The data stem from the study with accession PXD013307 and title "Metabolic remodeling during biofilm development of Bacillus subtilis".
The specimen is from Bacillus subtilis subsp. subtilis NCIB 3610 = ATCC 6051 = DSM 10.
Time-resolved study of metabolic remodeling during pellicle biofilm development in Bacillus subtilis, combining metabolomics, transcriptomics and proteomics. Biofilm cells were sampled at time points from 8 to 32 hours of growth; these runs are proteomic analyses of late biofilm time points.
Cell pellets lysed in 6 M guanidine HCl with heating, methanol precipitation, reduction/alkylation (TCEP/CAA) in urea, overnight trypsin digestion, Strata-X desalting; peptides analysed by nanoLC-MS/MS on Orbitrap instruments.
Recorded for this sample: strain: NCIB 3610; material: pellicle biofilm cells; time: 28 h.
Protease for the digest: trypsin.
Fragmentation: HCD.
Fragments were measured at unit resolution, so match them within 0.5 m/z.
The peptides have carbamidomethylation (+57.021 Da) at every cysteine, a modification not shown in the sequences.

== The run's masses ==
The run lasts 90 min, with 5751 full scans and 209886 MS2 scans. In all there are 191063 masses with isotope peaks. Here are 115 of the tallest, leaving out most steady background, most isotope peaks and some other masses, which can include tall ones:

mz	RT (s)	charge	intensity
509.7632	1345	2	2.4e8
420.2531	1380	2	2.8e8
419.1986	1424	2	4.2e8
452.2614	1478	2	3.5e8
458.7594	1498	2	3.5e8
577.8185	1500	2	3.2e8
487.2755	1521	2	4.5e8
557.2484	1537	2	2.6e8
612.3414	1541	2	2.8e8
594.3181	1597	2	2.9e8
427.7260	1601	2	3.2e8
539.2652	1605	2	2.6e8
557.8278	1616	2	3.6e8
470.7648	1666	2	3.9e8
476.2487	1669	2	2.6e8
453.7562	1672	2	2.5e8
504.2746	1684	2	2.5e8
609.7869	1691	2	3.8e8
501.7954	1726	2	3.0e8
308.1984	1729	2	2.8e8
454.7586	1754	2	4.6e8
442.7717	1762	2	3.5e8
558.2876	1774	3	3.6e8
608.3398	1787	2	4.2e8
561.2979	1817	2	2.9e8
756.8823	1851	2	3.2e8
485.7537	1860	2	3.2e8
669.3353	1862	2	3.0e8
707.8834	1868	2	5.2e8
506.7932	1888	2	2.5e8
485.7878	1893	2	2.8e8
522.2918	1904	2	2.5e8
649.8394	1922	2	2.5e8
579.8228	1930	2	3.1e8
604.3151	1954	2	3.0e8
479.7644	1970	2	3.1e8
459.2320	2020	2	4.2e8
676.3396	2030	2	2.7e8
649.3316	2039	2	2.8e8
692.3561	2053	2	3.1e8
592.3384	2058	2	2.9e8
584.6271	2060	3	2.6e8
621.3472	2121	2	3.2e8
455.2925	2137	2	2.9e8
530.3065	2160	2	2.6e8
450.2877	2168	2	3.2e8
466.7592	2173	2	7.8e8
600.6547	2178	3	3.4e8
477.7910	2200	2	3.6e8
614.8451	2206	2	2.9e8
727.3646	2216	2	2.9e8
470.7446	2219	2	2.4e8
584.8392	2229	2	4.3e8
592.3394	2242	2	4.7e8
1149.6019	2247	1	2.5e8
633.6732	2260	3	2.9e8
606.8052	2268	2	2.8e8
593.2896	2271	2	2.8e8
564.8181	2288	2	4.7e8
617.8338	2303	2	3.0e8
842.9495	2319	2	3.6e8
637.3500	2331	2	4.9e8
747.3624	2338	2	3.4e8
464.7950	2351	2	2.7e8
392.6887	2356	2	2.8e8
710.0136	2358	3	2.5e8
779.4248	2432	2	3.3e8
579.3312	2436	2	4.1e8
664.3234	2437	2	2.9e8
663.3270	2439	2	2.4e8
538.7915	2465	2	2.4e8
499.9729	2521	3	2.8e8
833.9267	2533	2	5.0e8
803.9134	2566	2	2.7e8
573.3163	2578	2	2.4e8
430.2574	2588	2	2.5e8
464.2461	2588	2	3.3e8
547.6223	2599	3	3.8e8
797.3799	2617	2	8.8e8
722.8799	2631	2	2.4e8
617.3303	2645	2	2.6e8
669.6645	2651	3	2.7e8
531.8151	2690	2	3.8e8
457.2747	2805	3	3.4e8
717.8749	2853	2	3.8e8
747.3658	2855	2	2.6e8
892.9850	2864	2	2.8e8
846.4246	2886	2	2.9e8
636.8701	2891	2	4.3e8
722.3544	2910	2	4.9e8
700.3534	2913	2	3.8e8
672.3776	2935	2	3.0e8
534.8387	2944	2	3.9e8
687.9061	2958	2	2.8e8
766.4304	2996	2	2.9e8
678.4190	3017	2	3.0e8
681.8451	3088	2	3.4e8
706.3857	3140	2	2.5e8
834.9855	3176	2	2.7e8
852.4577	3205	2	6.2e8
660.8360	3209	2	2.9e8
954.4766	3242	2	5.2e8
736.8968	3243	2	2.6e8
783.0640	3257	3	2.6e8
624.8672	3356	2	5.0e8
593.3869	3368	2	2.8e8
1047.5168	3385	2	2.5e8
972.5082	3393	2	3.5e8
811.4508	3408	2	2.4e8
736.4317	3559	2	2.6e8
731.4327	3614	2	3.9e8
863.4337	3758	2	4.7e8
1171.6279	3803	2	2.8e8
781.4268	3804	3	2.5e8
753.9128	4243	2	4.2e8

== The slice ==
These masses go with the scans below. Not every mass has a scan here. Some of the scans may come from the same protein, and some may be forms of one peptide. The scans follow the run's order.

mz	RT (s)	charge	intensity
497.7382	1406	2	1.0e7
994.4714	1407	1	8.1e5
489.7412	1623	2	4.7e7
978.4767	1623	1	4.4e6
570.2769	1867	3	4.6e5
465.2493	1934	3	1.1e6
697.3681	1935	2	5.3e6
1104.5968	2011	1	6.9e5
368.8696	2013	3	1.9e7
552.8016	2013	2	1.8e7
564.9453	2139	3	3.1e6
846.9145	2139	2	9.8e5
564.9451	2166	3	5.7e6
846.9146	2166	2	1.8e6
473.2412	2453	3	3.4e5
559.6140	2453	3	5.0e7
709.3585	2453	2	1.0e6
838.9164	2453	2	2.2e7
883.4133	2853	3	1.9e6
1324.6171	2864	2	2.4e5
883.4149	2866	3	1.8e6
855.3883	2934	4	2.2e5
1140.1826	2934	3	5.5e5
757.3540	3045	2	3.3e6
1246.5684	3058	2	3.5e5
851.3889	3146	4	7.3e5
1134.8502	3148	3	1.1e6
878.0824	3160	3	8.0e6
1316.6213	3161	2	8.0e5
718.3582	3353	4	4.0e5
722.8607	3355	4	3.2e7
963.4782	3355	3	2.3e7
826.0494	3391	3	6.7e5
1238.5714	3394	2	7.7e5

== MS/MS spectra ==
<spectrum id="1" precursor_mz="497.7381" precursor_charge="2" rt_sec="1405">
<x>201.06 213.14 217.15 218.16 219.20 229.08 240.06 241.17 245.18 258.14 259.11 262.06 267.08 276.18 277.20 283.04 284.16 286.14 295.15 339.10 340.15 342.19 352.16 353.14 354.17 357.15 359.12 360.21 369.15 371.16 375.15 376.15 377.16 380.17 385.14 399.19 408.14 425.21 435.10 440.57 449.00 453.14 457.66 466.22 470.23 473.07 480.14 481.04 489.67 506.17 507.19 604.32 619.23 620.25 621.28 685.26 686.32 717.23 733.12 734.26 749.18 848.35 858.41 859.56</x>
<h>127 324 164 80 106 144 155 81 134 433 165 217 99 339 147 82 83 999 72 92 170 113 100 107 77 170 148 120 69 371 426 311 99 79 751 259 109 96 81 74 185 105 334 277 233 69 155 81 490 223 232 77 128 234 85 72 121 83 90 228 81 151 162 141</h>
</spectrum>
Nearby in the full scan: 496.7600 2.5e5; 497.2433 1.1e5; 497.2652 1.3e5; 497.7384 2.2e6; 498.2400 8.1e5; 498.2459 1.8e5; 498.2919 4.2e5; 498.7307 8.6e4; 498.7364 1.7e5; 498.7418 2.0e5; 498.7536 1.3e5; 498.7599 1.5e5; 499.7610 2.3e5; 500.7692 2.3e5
Candidate sequences:
1. M(+15.99)NNLMVEK, high
Source protein: D-aminopeptidase (dppA, P26902)
Assigned peaks: 258.14 y2-18 | 262.06 b2 | 276.18 y2 | 359.12 b3-17 | 375.15 y3 | 506.17 y4 | 619.23 y5 | 620.25 b5 | 621.28 b5 iso1 | 848.35 b7

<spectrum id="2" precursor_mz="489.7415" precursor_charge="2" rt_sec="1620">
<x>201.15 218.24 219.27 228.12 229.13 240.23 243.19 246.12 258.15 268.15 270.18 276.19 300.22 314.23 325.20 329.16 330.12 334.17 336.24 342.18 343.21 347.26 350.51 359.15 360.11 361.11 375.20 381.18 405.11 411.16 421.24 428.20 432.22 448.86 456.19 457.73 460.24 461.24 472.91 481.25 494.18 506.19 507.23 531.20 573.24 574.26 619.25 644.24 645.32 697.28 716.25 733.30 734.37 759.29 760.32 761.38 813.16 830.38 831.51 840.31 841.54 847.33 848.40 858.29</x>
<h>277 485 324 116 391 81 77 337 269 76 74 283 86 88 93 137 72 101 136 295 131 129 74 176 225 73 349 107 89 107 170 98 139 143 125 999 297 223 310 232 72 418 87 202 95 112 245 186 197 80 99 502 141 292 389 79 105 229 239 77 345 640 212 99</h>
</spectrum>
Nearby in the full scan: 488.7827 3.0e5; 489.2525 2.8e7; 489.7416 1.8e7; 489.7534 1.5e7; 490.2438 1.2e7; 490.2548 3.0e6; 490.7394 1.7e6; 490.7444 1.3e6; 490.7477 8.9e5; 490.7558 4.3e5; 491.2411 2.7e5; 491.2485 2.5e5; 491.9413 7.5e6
Relative to scan 1, the neutral mass is about 15.99 Da lighter. Recurring here: scan 1's y2, y3, y4 and y5. Shifted by that mass: scan 1's b2 to 246.12.
Candidate sequences:
1. MNNLMVEK, high
Source protein: D-aminopeptidase (dppA, P26902)
Assigned peaks: 246.12 b2 | 276.19 y2 | 360.11 b3 | 361.11 b3 iso1 | 375.20 y3 | 506.19 y4 | 507.23 y4 iso1 | 619.25 y5 | 716.25 y6-17 | 733.30 y6 | 734.37 y6 iso1 | 830.38 y7-17 | 847.33 y7 | 848.40 y7 iso1

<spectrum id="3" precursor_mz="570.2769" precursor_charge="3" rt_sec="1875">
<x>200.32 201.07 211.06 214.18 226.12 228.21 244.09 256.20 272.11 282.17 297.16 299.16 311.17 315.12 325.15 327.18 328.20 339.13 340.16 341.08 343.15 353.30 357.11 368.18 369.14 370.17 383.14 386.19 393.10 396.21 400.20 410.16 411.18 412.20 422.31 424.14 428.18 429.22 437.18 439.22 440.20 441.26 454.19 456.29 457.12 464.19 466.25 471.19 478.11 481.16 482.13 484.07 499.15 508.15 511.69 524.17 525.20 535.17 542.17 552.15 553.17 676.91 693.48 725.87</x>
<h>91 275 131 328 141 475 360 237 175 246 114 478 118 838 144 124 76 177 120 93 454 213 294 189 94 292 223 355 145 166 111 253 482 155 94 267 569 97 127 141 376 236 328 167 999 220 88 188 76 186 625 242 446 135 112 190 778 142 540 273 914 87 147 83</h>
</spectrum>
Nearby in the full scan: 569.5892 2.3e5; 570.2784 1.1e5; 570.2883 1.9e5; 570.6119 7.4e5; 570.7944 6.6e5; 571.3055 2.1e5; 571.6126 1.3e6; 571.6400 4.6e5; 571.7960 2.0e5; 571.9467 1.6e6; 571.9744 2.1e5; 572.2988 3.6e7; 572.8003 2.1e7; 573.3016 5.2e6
Candidate sequences:
1. ASTPGVM(+15.99)SHSM(+15.99)IFGVR, fairly high
Source protein: D-aminopeptidase (dppA, P26902)
Assigned peaks: 256.20 y2-18 | 339.13 b4-18 | 357.11 b4 | 396.21 b5-18 | 482.13 y8^2 | 525.20 y9^2 | 676.91 y12^2

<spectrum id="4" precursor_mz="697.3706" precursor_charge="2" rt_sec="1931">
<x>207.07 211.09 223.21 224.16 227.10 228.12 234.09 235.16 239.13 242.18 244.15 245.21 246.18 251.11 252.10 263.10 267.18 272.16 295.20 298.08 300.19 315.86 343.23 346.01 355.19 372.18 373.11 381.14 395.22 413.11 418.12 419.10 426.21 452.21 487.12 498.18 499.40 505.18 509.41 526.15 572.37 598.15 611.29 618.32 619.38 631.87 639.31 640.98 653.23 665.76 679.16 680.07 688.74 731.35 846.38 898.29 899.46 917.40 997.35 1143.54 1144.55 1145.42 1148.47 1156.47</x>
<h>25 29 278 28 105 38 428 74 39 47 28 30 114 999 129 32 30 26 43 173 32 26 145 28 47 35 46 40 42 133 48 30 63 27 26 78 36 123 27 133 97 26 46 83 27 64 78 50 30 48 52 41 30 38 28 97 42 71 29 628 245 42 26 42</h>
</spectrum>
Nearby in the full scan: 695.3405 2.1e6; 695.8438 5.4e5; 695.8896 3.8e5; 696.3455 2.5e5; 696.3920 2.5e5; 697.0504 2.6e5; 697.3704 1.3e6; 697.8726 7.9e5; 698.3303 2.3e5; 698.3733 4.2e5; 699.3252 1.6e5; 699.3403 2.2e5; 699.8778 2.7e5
Candidate sequences:
1. LHPEADLISGDVK, high
Source protein: D-aminopeptidase (dppA, P26902)
Assigned peaks: 223.21 a2 | 234.09 b2-17 | 246.18 y2 | 251.11 b2 | 343.23 y3-18 | 418.12 y4 | 487.12 y5-18 | 505.18 y5 | 572.37 y11^2 | 618.32 y6 | 619.38 y6 iso1 | 731.35 y7 | 846.38 y8 | 917.40 y9 | 1143.54 y11 | 1144.55 y11 iso1 | 1148.47 b11

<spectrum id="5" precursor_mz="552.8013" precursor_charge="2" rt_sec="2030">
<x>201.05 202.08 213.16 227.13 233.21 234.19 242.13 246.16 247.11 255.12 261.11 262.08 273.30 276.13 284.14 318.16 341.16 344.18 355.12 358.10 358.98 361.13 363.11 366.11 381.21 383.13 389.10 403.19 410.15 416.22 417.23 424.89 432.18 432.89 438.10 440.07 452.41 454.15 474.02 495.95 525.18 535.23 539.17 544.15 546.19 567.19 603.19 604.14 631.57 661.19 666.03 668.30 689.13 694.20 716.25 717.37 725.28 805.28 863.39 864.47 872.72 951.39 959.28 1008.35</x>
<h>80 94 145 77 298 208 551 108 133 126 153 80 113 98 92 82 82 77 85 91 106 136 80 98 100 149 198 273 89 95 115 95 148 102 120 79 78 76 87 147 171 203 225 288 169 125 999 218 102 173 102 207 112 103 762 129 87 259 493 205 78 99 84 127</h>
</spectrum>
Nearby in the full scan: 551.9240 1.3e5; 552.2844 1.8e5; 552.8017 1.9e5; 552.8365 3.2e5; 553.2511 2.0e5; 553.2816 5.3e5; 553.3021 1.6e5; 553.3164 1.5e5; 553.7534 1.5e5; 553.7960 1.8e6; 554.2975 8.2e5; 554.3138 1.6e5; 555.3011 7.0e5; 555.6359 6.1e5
Candidate sequences:
1. GALFLGYHAR, high
Source protein: D-aminopeptidase (dppA, P26902)
Assigned peaks: 242.13 b3 | 246.16 y2 | 361.13 a4 | 366.11 y3-17 | 383.13 y3 | 389.10 b4 | 432.18 y7^2 | 546.19 y4 | 603.19 y5 | 604.14 y5 iso1 | 716.25 y6 | 717.37 y6 iso1 | 863.39 y7 | 864.47 y7 iso1

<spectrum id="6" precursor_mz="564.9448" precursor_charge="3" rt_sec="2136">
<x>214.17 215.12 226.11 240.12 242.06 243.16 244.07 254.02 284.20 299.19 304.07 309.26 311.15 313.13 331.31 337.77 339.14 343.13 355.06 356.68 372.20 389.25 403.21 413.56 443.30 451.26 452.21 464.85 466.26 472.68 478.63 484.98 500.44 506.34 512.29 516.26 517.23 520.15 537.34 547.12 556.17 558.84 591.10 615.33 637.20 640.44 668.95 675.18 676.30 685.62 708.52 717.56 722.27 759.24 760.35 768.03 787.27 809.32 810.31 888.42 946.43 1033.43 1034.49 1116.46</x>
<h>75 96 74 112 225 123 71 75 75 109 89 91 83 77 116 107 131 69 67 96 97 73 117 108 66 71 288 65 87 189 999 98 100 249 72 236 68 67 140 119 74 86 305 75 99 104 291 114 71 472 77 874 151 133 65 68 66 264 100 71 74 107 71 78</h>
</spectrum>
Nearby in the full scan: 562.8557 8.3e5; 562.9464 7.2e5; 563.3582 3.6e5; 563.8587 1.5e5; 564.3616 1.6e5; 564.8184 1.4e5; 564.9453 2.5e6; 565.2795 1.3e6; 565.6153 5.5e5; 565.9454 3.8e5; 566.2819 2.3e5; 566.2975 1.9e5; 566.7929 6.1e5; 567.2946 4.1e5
Candidate sequences:
1. ASTPGVM(+15.99)SHSMIFGVR, high
Source protein: D-aminopeptidase (dppA, P26902)
Assigned peaks: 242.06 b3-18 | 313.13 y3-18 | 331.31 y3 | 339.14 b4-18 or y9-18^3 | 478.63 y13^3 | 512.29 y14^3 | 558.84 precursor-18^3 | 591.10 y5 or y10^2 | 640.44 y11^2 | 668.95 y12^2 | 717.56 y13^2 | 722.27 y6 | 768.03 y14^2 | 809.32 y7 | 810.31 y7 iso1 | 946.43 y8 | 1033.43 y9 | 1034.49 y9 iso1

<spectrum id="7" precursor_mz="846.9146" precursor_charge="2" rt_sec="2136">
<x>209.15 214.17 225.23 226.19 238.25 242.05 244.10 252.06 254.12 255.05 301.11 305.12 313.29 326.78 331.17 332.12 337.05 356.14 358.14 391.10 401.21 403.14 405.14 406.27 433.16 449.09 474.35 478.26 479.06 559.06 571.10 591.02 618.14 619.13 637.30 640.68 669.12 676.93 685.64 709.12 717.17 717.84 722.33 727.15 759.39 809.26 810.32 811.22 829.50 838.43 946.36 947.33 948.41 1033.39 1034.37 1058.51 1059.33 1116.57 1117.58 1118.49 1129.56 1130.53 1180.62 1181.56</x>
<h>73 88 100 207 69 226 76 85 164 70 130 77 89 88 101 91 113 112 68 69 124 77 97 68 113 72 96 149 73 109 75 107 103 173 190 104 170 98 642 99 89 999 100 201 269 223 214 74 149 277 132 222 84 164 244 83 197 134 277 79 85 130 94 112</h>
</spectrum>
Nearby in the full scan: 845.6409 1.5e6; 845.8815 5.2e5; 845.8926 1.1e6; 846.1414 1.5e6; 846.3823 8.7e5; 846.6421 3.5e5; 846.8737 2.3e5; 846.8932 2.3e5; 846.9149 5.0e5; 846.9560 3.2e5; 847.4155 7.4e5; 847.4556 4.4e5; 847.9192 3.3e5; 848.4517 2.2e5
The same neutral mass as scan 6, in a different charge state and at about the same time. Recurring here: that scan's y3, y6, y7, y8, y9 and y13^2.
Candidate sequences:
1. ASTPGVM(+15.99)SHSMIFGVR, high
Source protein: D-aminopeptidase (dppA, P26902)
Assigned peaks: 242.05 b3-18 | 331.17 y3 | 478.26 y4 | 591.02 y5 or y10^2 | 717.84 y13^2 | 722.33 y6 | 809.26 y7 | 946.36 y8 | 1033.39 y9 | 1180.62 y10

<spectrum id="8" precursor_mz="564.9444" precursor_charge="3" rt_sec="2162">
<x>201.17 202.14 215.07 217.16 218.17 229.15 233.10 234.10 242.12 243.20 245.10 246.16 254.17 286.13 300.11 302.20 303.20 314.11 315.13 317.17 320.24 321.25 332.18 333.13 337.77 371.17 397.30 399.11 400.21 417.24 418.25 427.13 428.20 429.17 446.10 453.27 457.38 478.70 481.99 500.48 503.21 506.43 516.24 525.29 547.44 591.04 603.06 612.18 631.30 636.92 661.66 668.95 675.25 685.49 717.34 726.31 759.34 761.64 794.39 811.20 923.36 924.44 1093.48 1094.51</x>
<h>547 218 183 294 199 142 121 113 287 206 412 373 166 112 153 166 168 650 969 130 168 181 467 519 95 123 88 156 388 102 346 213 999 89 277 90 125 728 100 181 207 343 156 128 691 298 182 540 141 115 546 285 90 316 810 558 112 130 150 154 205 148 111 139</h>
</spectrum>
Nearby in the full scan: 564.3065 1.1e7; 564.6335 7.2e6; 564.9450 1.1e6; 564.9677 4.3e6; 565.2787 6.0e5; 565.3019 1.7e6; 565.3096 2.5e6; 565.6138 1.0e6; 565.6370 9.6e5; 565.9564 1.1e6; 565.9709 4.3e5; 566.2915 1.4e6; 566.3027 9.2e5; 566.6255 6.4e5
Compared with scan 3, this peptide measures about 16.00 Da lighter. Shared peaks include scan 3's y8^2 and y9^2. Shifted by that mass, divided by the ion's charge: scan 3's y12^2 to 668.95.
Candidate sequences:
1. ASTPGVMSHSM(+15.99)IFGVR, fairly high
2. ASTPGVM(+15.99)SHSMIFGVR, very low
Source protein: D-aminopeptidase (dppA, P26902)
Assigned peaks, taking the likeliest candidate: 242.12 b3-18 | 478.70 b10^2 or y13^3 | 481.99 y8^2 | 525.29 y9^2 | 591.04 y10^2 | 668.95 y12^2 | 717.34 y13^2

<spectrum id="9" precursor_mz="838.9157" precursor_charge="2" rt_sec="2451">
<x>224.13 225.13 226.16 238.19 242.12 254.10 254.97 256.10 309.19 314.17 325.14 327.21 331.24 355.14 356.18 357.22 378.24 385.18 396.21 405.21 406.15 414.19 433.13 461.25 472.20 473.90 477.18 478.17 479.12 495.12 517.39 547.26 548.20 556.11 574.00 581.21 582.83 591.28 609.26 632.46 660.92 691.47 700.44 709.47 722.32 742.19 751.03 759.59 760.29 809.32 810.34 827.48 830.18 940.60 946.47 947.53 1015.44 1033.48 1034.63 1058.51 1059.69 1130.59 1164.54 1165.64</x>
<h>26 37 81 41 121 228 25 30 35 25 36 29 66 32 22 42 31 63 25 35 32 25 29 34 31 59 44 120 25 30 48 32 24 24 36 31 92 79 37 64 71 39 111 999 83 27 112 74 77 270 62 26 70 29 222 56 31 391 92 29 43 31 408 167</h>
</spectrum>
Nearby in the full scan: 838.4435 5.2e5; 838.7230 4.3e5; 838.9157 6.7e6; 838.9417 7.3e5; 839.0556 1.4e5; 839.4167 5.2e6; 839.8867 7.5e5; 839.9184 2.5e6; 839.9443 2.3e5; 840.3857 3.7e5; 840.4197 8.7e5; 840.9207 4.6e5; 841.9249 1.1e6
Against scan 8, this peptide measures about 15.99 Da lighter. Shifted by that mass, divided by the ion's charge: that scan's y10^2 to 582.83, y12^2 to 660.92, y13^2 to 709.47.
Candidate sequences:
1. ASTPGVMSHSMIFGVR, high
Source protein: D-aminopeptidase (dppA, P26902)
Assigned peaks: 242.12 b3-18 | 256.10 y2-18 | 314.17 y3-17 | 331.24 y3 | 357.22 b4 | 396.21 b5-18 | 414.19 b5 | 461.25 y4-17 | 478.17 y4 | 479.12 y4 iso1 | 495.12 b6-18 | 582.83 y10^2 | 591.28 y5 | 660.92 y12^2 | 700.44 y13-18^2 | 709.47 y13^2 | 722.32 y6 | 751.03 y14-18^2 | 809.32 y7 | 810.34 y7 iso1 | 946.47 y8 | 947.53 y8 iso1 | 1015.44 y9-18 | 1033.48 y9 | 1034.63 y9 iso1 | 1164.54 y10 | 1165.64 y10 iso1

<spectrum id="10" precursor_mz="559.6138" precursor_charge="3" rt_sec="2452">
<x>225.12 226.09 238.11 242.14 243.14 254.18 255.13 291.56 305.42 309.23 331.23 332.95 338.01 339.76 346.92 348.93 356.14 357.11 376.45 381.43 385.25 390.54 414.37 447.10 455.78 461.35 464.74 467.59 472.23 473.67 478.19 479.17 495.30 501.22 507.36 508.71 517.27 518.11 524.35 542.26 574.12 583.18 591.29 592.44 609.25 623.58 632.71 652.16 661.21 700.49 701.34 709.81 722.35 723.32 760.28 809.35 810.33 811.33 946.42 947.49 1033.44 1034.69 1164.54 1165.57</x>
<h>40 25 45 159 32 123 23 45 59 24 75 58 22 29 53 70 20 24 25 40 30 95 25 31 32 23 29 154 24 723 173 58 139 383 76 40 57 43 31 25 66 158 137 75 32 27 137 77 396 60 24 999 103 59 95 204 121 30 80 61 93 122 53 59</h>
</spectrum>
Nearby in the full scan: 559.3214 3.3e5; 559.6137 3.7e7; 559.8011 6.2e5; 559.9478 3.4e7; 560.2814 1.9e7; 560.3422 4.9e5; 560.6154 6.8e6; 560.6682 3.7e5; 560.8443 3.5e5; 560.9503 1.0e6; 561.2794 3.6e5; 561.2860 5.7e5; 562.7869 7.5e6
The same neutral mass as scan 9, in a different charge state and at about the same time. Recurring here: that scan's y6, y7, y8, y9, y10, y10^2, y12^2 and y13^2.
Candidate sequences:
1. ASTPGVMSHSMIFGVR, high
Source protein: D-aminopeptidase (dppA, P26902)
Assigned peaks: 242.14 b3-18 | 331.23 y3 | 357.11 b4 | 473.67 y8^2 | 478.19 y4 | 479.17 y4 iso1 | 517.27 y9^2 | 583.18 y10^2 | 591.29 y5 | 632.71 y11^2 | 661.21 y12^2 | 709.81 y13^2 | 722.35 y6 | 723.32 y6 iso1 | 760.28 y14^2 | 809.35 y7 | 810.33 y7 iso1 | 946.42 y8 | 947.49 y8 iso1 | 1033.44 y9 | 1164.54 y10

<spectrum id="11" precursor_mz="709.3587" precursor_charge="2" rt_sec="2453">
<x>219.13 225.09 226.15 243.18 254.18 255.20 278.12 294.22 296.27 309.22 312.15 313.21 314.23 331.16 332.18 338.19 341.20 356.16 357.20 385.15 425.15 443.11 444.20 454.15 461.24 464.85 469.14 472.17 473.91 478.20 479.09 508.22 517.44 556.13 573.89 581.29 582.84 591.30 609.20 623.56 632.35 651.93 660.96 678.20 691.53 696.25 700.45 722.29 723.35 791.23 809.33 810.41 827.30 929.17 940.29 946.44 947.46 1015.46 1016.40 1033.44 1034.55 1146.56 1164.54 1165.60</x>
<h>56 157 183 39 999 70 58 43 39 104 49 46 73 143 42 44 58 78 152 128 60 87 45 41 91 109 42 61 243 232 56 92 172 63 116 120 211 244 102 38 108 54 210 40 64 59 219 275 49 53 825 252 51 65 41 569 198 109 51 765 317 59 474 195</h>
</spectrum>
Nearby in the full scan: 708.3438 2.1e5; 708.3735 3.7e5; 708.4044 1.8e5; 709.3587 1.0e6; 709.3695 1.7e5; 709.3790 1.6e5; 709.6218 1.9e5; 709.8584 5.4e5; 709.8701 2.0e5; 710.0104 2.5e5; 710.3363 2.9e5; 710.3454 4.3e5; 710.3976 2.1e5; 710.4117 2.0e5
Against scan 9, this peptide measures about 259.11 Da lighter. The two peak together, so the shorter may have broken off the longer in the ion source. Recurring here: that scan's y5, y6, y7, y8, y9, y10, y10^2 and y12^2.
Candidate sequences:
1. PGVMSHSMIFGVR, high
Source protein: D-aminopeptidase (dppA, P26902)
Assigned peaks: 226.15 a3 | 254.18 b3 | 331.16 y3 | 357.20 a4 | 385.15 b4 | 454.15 b5-18 | 461.24 y4-17 | 464.85 y8-18^2 | 472.17 b5 | 473.91 y8^2 | 478.20 y4 | 479.09 y4 iso1 | 508.22 y9-18^2 | 517.44 y9^2 | 573.89 y10-18^2 | 582.84 y10^2 | 591.30 y5 | 609.20 b6 | 632.35 y11^2 | 660.96 y12^2 | 678.20 b7-18 | 696.25 b7 | 700.45 precursor-18^2 | 722.29 y6 | 723.35 y6 iso1 | 809.33 y7 | 810.41 y7 iso1 | 827.30 b8 | 940.29 b9 | 946.44 y8 | 947.46 y8 iso1 | 1015.46 y9-18 | 1033.44 y9 | 1034.55 y9 iso1 | 1146.56 y10-18 | 1164.54 y10 | 1165.60 y10 iso1

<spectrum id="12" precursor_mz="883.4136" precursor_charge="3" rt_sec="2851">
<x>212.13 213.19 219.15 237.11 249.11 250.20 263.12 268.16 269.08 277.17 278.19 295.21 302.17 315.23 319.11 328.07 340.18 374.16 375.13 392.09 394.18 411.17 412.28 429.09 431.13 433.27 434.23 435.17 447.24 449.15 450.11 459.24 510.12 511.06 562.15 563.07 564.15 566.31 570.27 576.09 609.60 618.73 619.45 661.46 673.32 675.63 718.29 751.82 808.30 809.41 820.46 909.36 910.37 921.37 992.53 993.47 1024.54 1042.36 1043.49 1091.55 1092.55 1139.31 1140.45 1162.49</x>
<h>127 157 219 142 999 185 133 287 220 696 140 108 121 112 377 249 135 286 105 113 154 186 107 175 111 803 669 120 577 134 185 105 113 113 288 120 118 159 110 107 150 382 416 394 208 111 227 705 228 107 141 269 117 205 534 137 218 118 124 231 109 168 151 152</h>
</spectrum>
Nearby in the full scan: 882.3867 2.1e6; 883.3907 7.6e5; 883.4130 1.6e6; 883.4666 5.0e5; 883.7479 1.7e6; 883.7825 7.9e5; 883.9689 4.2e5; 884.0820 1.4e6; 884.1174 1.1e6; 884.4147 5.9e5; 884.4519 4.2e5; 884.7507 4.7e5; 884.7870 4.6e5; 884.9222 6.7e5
Candidate sequences:
1. LYMSVDM(+15.99)EGISGLPDDTFVDSGKR, low
2. LYM(+15.99)SVDMEGISGLPDDTFVDSGKR, very low
Source protein: D-aminopeptidase (dppA, P26902)
Assigned peaks, taking the likeliest candidate: 249.11 a2 | 277.17 b2 | 447.24 y4 | 562.15 y5 | 563.07 y5 iso1 | 570.27 y10^2 | 618.73 y11^2 | 661.46 y6 | 675.63 y12^2 | 808.30 y7 | 809.41 y7 iso1 | 909.36 y8 | 910.37 y8 iso1 | 1024.54 y9 | 1042.36 b9

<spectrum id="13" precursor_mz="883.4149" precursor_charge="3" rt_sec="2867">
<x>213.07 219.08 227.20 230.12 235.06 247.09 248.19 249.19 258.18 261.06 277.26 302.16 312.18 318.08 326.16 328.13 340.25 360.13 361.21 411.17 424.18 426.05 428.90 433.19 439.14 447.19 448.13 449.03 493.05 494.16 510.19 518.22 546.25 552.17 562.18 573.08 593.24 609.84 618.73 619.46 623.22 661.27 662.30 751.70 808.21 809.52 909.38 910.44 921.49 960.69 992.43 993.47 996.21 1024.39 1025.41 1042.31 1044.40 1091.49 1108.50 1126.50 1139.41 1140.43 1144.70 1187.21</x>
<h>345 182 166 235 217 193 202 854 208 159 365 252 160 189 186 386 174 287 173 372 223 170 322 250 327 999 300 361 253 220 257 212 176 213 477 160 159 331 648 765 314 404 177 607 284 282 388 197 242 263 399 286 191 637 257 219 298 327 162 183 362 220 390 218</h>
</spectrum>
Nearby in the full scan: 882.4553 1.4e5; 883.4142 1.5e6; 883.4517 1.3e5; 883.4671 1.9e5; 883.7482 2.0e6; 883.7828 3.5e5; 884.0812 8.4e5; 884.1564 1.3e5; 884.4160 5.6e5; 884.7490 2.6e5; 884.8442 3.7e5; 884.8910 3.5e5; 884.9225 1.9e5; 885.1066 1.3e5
Candidate sequences:
1. LYM(+15.99)SVDMEGISGLPDDTFVDSGKR, fairly high
2. LYMSVDM(+15.99)EGISGLPDDTFVDSGKR, very low
Source protein: D-aminopeptidase (dppA, P26902)
Assigned peaks, taking the likeliest candidate: 249.19 a2 | 360.13 y3 | 424.18 b3 | 447.19 y4 | 448.13 y4 iso1 | 562.18 y5 | 618.73 y11^2 | 661.27 y6 | 662.30 y6 iso1 | 808.21 y7 | 909.38 y8 | 910.44 y8 iso1 | 1024.39 y9 | 1025.41 y9 iso1 | 1042.31 b9 | 1044.40 b19^2 | 1139.41 y10 | 1140.43 y10 iso1 | 1144.70 b21^2

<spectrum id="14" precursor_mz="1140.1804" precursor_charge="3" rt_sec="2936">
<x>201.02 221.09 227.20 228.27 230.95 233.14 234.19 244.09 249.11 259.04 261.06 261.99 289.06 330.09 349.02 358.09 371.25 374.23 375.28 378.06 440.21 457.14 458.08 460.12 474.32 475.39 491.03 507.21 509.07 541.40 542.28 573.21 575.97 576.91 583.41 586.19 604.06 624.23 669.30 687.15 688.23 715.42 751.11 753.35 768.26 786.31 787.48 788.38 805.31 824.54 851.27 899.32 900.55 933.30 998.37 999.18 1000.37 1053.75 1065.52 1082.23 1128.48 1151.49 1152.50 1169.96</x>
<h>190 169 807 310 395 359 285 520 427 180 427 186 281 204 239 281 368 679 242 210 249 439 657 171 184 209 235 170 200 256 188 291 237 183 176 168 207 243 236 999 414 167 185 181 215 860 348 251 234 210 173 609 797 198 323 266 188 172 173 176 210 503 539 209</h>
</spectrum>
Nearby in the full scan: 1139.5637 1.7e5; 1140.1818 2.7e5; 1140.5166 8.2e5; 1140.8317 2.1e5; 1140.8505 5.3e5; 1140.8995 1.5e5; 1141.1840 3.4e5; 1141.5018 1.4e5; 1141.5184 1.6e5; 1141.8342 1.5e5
Candidate sequences:
1. LIM(+15.99)TEEANYCIAEAFNSGCTEVLVNDSHSK, fairly high
Source protein: D-aminopeptidase (dppA, P26902)
Assigned peaks: 227.20 b2 | 371.25 y3 | 374.23 b3 | 375.28 b3 iso1 | 440.21 y4-18 | 457.14 b4-18 | 458.08 y4 | 475.39 b4 | 573.21 y5 | 586.19 b5-18 | 604.06 b5 | 669.30 y6-18 | 687.15 y6 | 688.23 y6 iso1 | 768.26 y7-18 | 786.31 y7 | 787.48 y7 iso1 | 899.32 y8 | 933.30 y17^2 or y25-18^3 | 998.37 y9 | 1169.96 y21^2

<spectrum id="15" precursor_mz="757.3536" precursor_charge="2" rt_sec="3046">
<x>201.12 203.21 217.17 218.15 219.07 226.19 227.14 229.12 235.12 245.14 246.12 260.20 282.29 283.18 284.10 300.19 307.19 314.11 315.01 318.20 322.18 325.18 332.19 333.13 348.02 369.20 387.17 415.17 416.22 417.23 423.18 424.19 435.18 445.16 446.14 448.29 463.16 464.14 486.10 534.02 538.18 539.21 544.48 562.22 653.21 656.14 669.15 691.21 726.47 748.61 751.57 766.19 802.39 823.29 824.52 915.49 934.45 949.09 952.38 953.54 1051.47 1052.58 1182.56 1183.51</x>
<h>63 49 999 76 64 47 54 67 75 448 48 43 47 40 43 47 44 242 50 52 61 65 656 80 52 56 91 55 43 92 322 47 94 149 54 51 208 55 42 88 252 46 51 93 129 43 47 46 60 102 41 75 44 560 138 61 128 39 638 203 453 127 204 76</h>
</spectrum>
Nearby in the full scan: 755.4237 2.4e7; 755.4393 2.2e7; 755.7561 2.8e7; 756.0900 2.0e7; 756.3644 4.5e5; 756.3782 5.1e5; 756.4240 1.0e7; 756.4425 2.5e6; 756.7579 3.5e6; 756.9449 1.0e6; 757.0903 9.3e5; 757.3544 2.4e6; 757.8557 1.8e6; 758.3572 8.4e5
Candidate sequences:
1. PFSMVEGLDDTFR, high
Source protein: D-aminopeptidase (dppA, P26902)
Assigned peaks: 217.17 a2 | 227.14 b2-18 | 245.14 b2 | 314.11 b3-18 | 322.18 y2 | 332.19 b3 | 423.18 y3 | 424.19 y3 iso1 | 435.18 a4 | 445.16 b4-18 | 463.16 b4 | 464.14 b4 iso1 | 538.18 y4 | 539.21 y4 iso1 | 562.22 b5 | 653.21 y5 | 691.21 b6 | 748.61 precursor-18^2 | 823.29 y7 | 934.45 y8-18 | 952.38 y8 | 953.54 y8 iso1 | 1051.47 y9 | 1052.58 y9 iso1 | 1182.56 y10 | 1183.51 y10 iso1

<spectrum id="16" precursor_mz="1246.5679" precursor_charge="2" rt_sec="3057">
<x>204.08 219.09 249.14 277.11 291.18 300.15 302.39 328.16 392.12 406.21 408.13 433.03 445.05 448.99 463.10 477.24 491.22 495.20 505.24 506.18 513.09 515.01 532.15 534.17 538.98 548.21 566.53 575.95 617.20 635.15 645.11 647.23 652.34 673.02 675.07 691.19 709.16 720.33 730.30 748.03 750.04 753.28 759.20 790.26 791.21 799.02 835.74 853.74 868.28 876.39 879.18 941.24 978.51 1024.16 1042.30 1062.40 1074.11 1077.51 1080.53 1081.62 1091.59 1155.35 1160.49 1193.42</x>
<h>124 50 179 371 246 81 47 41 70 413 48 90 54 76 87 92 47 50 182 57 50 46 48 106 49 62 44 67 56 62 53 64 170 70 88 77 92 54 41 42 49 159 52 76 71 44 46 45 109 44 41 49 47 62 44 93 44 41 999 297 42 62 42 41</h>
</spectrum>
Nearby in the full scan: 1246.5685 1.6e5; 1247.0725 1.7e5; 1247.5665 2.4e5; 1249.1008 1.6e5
Relative to scan 13, the neutral mass is about 156.10 Da lighter. Shared peaks include scan 13's b9. Shifted by that mass: scan 13's y3 to 204.08 (y2 here), y4 to 291.18 (y3 here), y5 to 406.21 (y4 here), y6 to 505.24 (y5 here), y7 to 652.34 (y6 here).
Candidate sequences:
1. LYMSVDM(+15.99)EGISGLPDDTFVDSGK, high
Source protein: D-aminopeptidase (dppA, P26902)
Assigned peaks: 204.08 y2 | 249.14 a2 | 277.11 b2 | 291.18 y3 | 406.21 y4 | 408.13 b3 | 477.24 b4-18 | 495.20 b4 | 505.24 y5 | 506.18 y5 iso1 | 652.34 y6 | 691.19 b6-18 | 709.16 b6 | 753.28 y7 | 868.28 y8 | 1042.30 b9 | 1062.40 y10-18 | 1080.53 y10 | 1081.62 y10 iso1 | 1155.35 b10

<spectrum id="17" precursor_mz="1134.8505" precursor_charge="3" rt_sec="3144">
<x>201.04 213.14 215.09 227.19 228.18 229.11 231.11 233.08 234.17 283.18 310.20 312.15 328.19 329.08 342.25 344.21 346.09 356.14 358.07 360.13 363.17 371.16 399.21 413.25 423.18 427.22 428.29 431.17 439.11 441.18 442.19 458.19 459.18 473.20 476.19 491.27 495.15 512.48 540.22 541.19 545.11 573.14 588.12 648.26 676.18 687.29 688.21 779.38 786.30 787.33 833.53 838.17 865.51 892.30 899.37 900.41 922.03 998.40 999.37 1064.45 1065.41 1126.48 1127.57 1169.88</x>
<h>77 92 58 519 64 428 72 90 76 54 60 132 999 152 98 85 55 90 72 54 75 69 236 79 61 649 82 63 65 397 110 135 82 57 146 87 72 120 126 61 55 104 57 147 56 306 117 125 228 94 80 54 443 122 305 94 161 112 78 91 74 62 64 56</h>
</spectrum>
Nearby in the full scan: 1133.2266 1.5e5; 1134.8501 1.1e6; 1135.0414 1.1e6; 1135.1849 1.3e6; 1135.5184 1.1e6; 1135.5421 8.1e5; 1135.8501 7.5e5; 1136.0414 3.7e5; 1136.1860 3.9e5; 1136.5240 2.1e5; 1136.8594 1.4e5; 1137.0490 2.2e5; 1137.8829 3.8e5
Relative to scan 14, the neutral mass is about 15.99 Da lighter. Recurring here: that scan's b2, y3, y4, y5, y6, y7, y8 and y9. Moved by the same mass: scan 14's b3 to 358.07, b5 to 588.12.
Candidate sequences:
1. LIMTEEANYCIAEAFNSGCTEVLVNDSHSK, fairly high
Source protein: D-aminopeptidase (dppA, P26902)
Assigned peaks: 227.19 b2 | 344.21 y6^2 | 358.07 b3 | 371.16 y3 | 431.17 a4 | 441.18 b4-18 or y4-17 | 458.19 y4 | 573.14 y5 | 588.12 b5 | 687.29 y6 | 688.21 y6 iso1 | 786.30 y7 | 787.33 y7 iso1 | 899.37 y8 | 900.41 y8 iso1 | 998.40 y9 | 999.37 y9 iso1 | 1127.57 y10

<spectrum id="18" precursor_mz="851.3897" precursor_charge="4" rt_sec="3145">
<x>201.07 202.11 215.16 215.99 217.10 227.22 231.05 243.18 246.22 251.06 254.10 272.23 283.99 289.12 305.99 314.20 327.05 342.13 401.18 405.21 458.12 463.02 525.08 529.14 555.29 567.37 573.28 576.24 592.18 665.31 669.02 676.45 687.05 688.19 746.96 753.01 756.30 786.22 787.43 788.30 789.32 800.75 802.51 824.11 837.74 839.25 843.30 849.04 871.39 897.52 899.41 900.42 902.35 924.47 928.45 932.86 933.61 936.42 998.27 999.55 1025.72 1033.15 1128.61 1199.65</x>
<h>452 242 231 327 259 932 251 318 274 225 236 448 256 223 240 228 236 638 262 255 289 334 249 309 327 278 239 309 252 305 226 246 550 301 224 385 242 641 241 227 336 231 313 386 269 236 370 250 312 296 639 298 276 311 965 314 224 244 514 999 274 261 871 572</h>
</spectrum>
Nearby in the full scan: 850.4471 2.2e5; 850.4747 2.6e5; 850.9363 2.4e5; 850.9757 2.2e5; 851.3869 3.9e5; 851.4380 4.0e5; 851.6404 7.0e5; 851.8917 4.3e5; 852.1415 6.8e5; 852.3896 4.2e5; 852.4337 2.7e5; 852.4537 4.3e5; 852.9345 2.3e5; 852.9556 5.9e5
The same neutral mass as scan 17, in a different charge state and at about the same time. The peaks in common include scan 17's b2, y4, y5, y6, y7, y8 and y9.
Candidate sequences:
1. LIMTEEANYCIAEAFNSGCTEVLVNDSHSK, fairly high
Source protein: D-aminopeptidase (dppA, P26902)
Assigned peaks: 227.22 b2 | 458.12 y4 | 573.28 y5 | 665.31 y18^3 | 687.05 y6 | 688.19 y6 iso1 | 786.22 y7 | 824.11 y15^2 | 897.52 y16^2 | 899.41 y8 | 900.42 y8 iso1 | 902.35 b8 | 932.86 y17^2 | 998.27 y9 | 1033.15 y19^2

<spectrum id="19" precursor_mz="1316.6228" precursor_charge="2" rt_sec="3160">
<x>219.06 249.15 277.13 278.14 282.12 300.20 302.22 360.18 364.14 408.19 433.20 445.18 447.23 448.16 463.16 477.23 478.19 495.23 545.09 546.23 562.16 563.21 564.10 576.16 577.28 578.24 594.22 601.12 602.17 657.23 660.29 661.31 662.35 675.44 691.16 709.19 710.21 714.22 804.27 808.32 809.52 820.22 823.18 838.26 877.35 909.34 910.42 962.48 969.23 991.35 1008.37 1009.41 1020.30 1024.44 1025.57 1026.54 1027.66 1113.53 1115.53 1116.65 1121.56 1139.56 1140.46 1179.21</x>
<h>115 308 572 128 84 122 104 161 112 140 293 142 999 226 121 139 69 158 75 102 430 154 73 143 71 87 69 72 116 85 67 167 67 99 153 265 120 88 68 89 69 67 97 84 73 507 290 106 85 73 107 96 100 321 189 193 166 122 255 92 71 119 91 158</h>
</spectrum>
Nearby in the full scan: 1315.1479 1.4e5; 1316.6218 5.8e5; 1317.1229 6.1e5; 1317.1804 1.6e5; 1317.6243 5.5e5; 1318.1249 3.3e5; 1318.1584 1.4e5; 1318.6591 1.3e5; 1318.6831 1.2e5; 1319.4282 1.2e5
Compared with scan 13, this peptide measures about 15.99 Da lighter. The peaks in common include that scan's y3, y4, y5, y6, y7, y8 and y9. Shifted by that mass: scan 13's b3 to 408.19.
Candidate sequences:
1. LYMSVDMEGISGLPDDTFVDSGKR, high
Source protein: D-aminopeptidase (dppA, P26902)
Assigned peaks: 249.15 a2 | 277.13 b2 | 360.18 y3 | 408.19 b3 | 447.23 y4 | 448.16 y4 iso1 | 477.23 b4-18 | 495.23 b4 | 545.09 y5-17 | 562.16 y5 | 563.21 y5 iso1 | 576.16 b5-18 | 577.28 b5-18 iso1 | 594.22 b5 | 661.31 y6 | 662.35 y6 iso1 | 675.44 y12^2 | 709.19 b6 | 710.21 b6 iso1 | 808.32 y7 | 909.34 y8 | 910.42 y8 iso1 | 962.48 y18^2 | 969.23 b8 | 1008.37 b9-18 | 1024.44 y9 | 1025.57 y9 iso1 | 1139.56 y10 or b10

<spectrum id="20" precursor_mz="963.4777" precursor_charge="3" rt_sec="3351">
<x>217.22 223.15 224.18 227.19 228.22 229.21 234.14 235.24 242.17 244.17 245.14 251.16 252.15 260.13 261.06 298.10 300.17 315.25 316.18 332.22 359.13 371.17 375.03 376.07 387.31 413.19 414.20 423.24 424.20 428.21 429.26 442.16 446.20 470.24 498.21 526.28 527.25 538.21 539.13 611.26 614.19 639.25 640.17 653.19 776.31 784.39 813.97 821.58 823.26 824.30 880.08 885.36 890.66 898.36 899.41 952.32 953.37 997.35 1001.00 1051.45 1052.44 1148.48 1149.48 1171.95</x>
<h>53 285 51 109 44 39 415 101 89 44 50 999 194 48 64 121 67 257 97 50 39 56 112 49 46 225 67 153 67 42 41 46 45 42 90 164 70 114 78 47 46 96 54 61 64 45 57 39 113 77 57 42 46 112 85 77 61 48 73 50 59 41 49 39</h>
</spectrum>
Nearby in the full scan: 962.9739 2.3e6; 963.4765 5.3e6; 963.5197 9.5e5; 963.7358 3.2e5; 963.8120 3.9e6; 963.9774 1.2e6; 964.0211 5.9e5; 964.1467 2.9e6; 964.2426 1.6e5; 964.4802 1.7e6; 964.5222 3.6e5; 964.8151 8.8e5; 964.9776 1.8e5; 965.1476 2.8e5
Compared with scan 15, the neutral mass is about 1374.72 Da heavier. Recurring here: that scan's y3, y4, y5, y7, y8 and y9.
Candidate sequences:
1. LHPEADLISGDVKPFSMVEGLDDTFR, fairly high
Source protein: D-aminopeptidase (dppA, P26902)
Assigned peaks: 223.15 a2 | 251.16 b2 | 423.24 y3 | 526.28 y9^2 | 538.21 y4 | 653.19 y5 | 776.31 b7 | 821.58 y14^2 | 823.26 y7 | 824.30 y7 iso1 | 952.32 y8 | 1051.45 y9 | 1148.48 b11

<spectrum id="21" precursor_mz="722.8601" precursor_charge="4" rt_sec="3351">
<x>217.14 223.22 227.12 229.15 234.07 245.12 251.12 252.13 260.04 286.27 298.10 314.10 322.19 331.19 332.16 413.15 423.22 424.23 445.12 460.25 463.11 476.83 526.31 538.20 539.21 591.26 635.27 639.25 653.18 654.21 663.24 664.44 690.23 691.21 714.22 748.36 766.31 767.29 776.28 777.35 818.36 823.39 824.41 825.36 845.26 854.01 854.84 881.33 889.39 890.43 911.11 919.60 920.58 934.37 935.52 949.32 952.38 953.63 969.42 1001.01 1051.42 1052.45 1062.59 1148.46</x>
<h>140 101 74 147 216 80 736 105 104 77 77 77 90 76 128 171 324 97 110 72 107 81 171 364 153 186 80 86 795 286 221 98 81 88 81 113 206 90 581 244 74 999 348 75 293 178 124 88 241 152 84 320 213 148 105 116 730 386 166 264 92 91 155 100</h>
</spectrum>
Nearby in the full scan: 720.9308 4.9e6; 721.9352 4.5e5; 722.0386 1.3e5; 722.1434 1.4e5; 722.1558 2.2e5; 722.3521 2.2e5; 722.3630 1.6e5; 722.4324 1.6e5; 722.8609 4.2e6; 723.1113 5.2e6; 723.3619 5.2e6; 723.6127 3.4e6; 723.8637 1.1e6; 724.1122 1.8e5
The same neutral mass as scan 20, at another charge and at about the same time. Shared peaks include that scan's b11, y3, y4, y5, y7, y8, y9 and y9^2.
Candidate sequences:
1. LHPEADLISGDVKPFSMVEGLDDTFR, high
Source protein: D-aminopeptidase (dppA, P26902)
Assigned peaks: 251.12 b2 | 322.19 y2 | 331.19 b3-17 | 332.16 b6^2 | 423.22 y3 | 424.23 y3 iso1 | 445.12 b8^2 | 460.25 b4-17 | 476.83 y8^2 | 526.31 y9^2 | 538.20 y4 | 539.21 y4 iso1 | 653.18 y5 | 654.21 y5 iso1 | 663.24 b6 | 766.31 y6 | 767.29 y6 iso1 | 776.28 b7 | 777.35 b7 iso1 | 823.39 y7 | 824.41 y7 iso1 | 854.01 b16^2 | 889.39 b8 | 890.43 b8 iso1 | 919.60 b17^2 | 934.37 y8-18 | 935.52 y8-18 iso1 | 952.38 y8 | 969.42 b18^2 | 1051.42 y9 | 1148.46 b11

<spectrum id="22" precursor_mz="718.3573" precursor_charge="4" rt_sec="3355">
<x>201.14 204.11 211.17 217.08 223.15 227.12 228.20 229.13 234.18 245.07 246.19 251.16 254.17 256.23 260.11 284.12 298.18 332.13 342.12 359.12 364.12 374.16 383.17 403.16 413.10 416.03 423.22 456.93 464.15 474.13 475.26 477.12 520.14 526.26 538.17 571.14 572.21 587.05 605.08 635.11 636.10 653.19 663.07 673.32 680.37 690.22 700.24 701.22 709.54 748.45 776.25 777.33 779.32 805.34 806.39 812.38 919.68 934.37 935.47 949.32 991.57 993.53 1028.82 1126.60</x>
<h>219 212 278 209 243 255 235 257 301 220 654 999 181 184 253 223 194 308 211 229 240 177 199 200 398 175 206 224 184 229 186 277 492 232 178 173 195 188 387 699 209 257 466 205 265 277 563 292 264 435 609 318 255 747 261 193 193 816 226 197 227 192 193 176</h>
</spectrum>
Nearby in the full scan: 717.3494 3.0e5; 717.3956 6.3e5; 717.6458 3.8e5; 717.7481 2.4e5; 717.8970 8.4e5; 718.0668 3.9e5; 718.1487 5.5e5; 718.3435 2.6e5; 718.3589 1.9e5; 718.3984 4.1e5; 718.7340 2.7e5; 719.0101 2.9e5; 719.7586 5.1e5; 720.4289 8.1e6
Candidate sequences: no reliable match

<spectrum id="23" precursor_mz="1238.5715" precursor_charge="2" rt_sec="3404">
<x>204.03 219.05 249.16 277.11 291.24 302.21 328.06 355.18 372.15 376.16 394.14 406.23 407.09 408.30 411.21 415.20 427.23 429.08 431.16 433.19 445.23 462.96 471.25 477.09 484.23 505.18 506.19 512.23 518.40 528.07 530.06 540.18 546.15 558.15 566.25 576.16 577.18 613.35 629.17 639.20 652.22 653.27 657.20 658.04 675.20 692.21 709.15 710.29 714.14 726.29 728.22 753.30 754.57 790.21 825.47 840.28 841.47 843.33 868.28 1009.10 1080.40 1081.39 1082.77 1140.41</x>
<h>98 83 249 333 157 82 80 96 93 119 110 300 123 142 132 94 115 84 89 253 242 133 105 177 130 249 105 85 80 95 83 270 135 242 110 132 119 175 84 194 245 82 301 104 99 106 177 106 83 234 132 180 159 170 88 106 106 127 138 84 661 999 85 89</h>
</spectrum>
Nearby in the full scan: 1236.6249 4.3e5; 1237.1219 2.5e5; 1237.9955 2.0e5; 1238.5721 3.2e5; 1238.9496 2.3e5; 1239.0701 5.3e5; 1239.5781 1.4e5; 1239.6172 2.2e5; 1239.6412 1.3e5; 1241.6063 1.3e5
Against scan 16, this peptide measures about 15.99 Da lighter. Shared peaks include scan 16's y2, y3, y4, y5, y6, y7, y8 and y10.
Candidate sequences:
1. LYMSVDMEGISGLPDDTFVDSGK, high
Source protein: D-aminopeptidase (dppA, P26902)
Assigned peaks: 204.03 y2 | 249.16 a2 | 277.11 b2 | 291.24 y3 | 406.23 y4 | 477.09 b4-18 | 505.18 y5 | 506.19 y5 iso1 | 566.25 a5 | 576.16 b5-18 | 652.22 y6 | 653.27 y6 iso1 | 709.15 b6 | 710.29 b6 iso1 | 753.30 y7 | 840.28 b7 | 868.28 y8 | 1080.40 y10

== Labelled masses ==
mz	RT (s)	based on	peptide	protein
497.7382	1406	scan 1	M(+15.99)NNLMVEK	dppA
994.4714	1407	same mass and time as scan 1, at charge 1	M(+15.99)NNLMVEK	dppA
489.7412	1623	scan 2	MNNLMVEK	dppA
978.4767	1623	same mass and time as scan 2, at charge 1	MNNLMVEK	dppA
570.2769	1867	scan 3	ASTPGVM(+15.99)SHSM(+15.99)IFGVR	dppA
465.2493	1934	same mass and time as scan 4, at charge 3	LHPEADLISGDVK	dppA
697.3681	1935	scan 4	LHPEADLISGDVK	dppA
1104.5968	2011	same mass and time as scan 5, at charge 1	GALFLGYHAR	dppA
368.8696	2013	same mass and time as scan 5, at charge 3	GALFLGYHAR	dppA
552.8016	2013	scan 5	GALFLGYHAR	dppA
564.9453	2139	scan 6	ASTPGVM(+15.99)SHSMIFGVR	dppA
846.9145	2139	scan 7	ASTPGVM(+15.99)SHSMIFGVR	dppA
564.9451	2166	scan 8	ASTPGVMSHSM(+15.99)IFGVR (site uncertain)	dppA
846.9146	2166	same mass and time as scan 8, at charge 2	ASTPGVMSHSM(+15.99)IFGVR (site uncertain)	dppA
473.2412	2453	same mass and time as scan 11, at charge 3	PGVMSHSMIFGVR	dppA
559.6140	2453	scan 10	ASTPGVMSHSMIFGVR	dppA
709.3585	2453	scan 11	PGVMSHSMIFGVR	dppA
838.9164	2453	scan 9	ASTPGVMSHSMIFGVR	dppA
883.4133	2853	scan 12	LYMSVDM(+15.99)EGISGLPDDTFVDSGKR (site uncertain)	dppA
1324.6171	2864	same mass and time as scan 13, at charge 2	LYM(+15.99)SVDMEGISGLPDDTFVDSGKR (site uncertain)	dppA
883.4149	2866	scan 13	LYM(+15.99)SVDMEGISGLPDDTFVDSGKR (site uncertain)	dppA
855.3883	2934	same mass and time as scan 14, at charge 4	LIM(+15.99)TEEANYCIAEAFNSGCTEVLVNDSHSK	dppA
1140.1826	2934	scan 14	LIM(+15.99)TEEANYCIAEAFNSGCTEVLVNDSHSK	dppA
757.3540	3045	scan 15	PFSMVEGLDDTFR	dppA
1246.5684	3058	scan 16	LYMSVDM(+15.99)EGISGLPDDTFVDSGK	dppA
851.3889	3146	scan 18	LIMTEEANYCIAEAFNSGCTEVLVNDSHSK	dppA
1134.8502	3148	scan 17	LIMTEEANYCIAEAFNSGCTEVLVNDSHSK	dppA
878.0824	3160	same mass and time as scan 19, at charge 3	LYMSVDMEGISGLPDDTFVDSGKR	dppA
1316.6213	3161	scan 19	LYMSVDMEGISGLPDDTFVDSGKR	dppA
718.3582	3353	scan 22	no label	-
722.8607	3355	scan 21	LHPEADLISGDVKPFSMVEGLDDTFR	dppA
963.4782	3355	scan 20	LHPEADLISGDVKPFSMVEGLDDTFR	dppA
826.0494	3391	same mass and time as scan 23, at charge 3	LYMSVDMEGISGLPDDTFVDSGK	dppA
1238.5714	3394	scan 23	LYMSVDMEGISGLPDDTFVDSGK	dppA

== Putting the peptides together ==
- Scans 1, 2, 3, 4, 5, 6, 7, 8, 9, 10, 11, 12, 13, 14, 15, 16, 17, 18, 19, 20, 21 and 23: 10 peptides of D-aminopeptidase (dppA, P26902). These scans cover residues 3-26 and 33-122 of its 274 residues.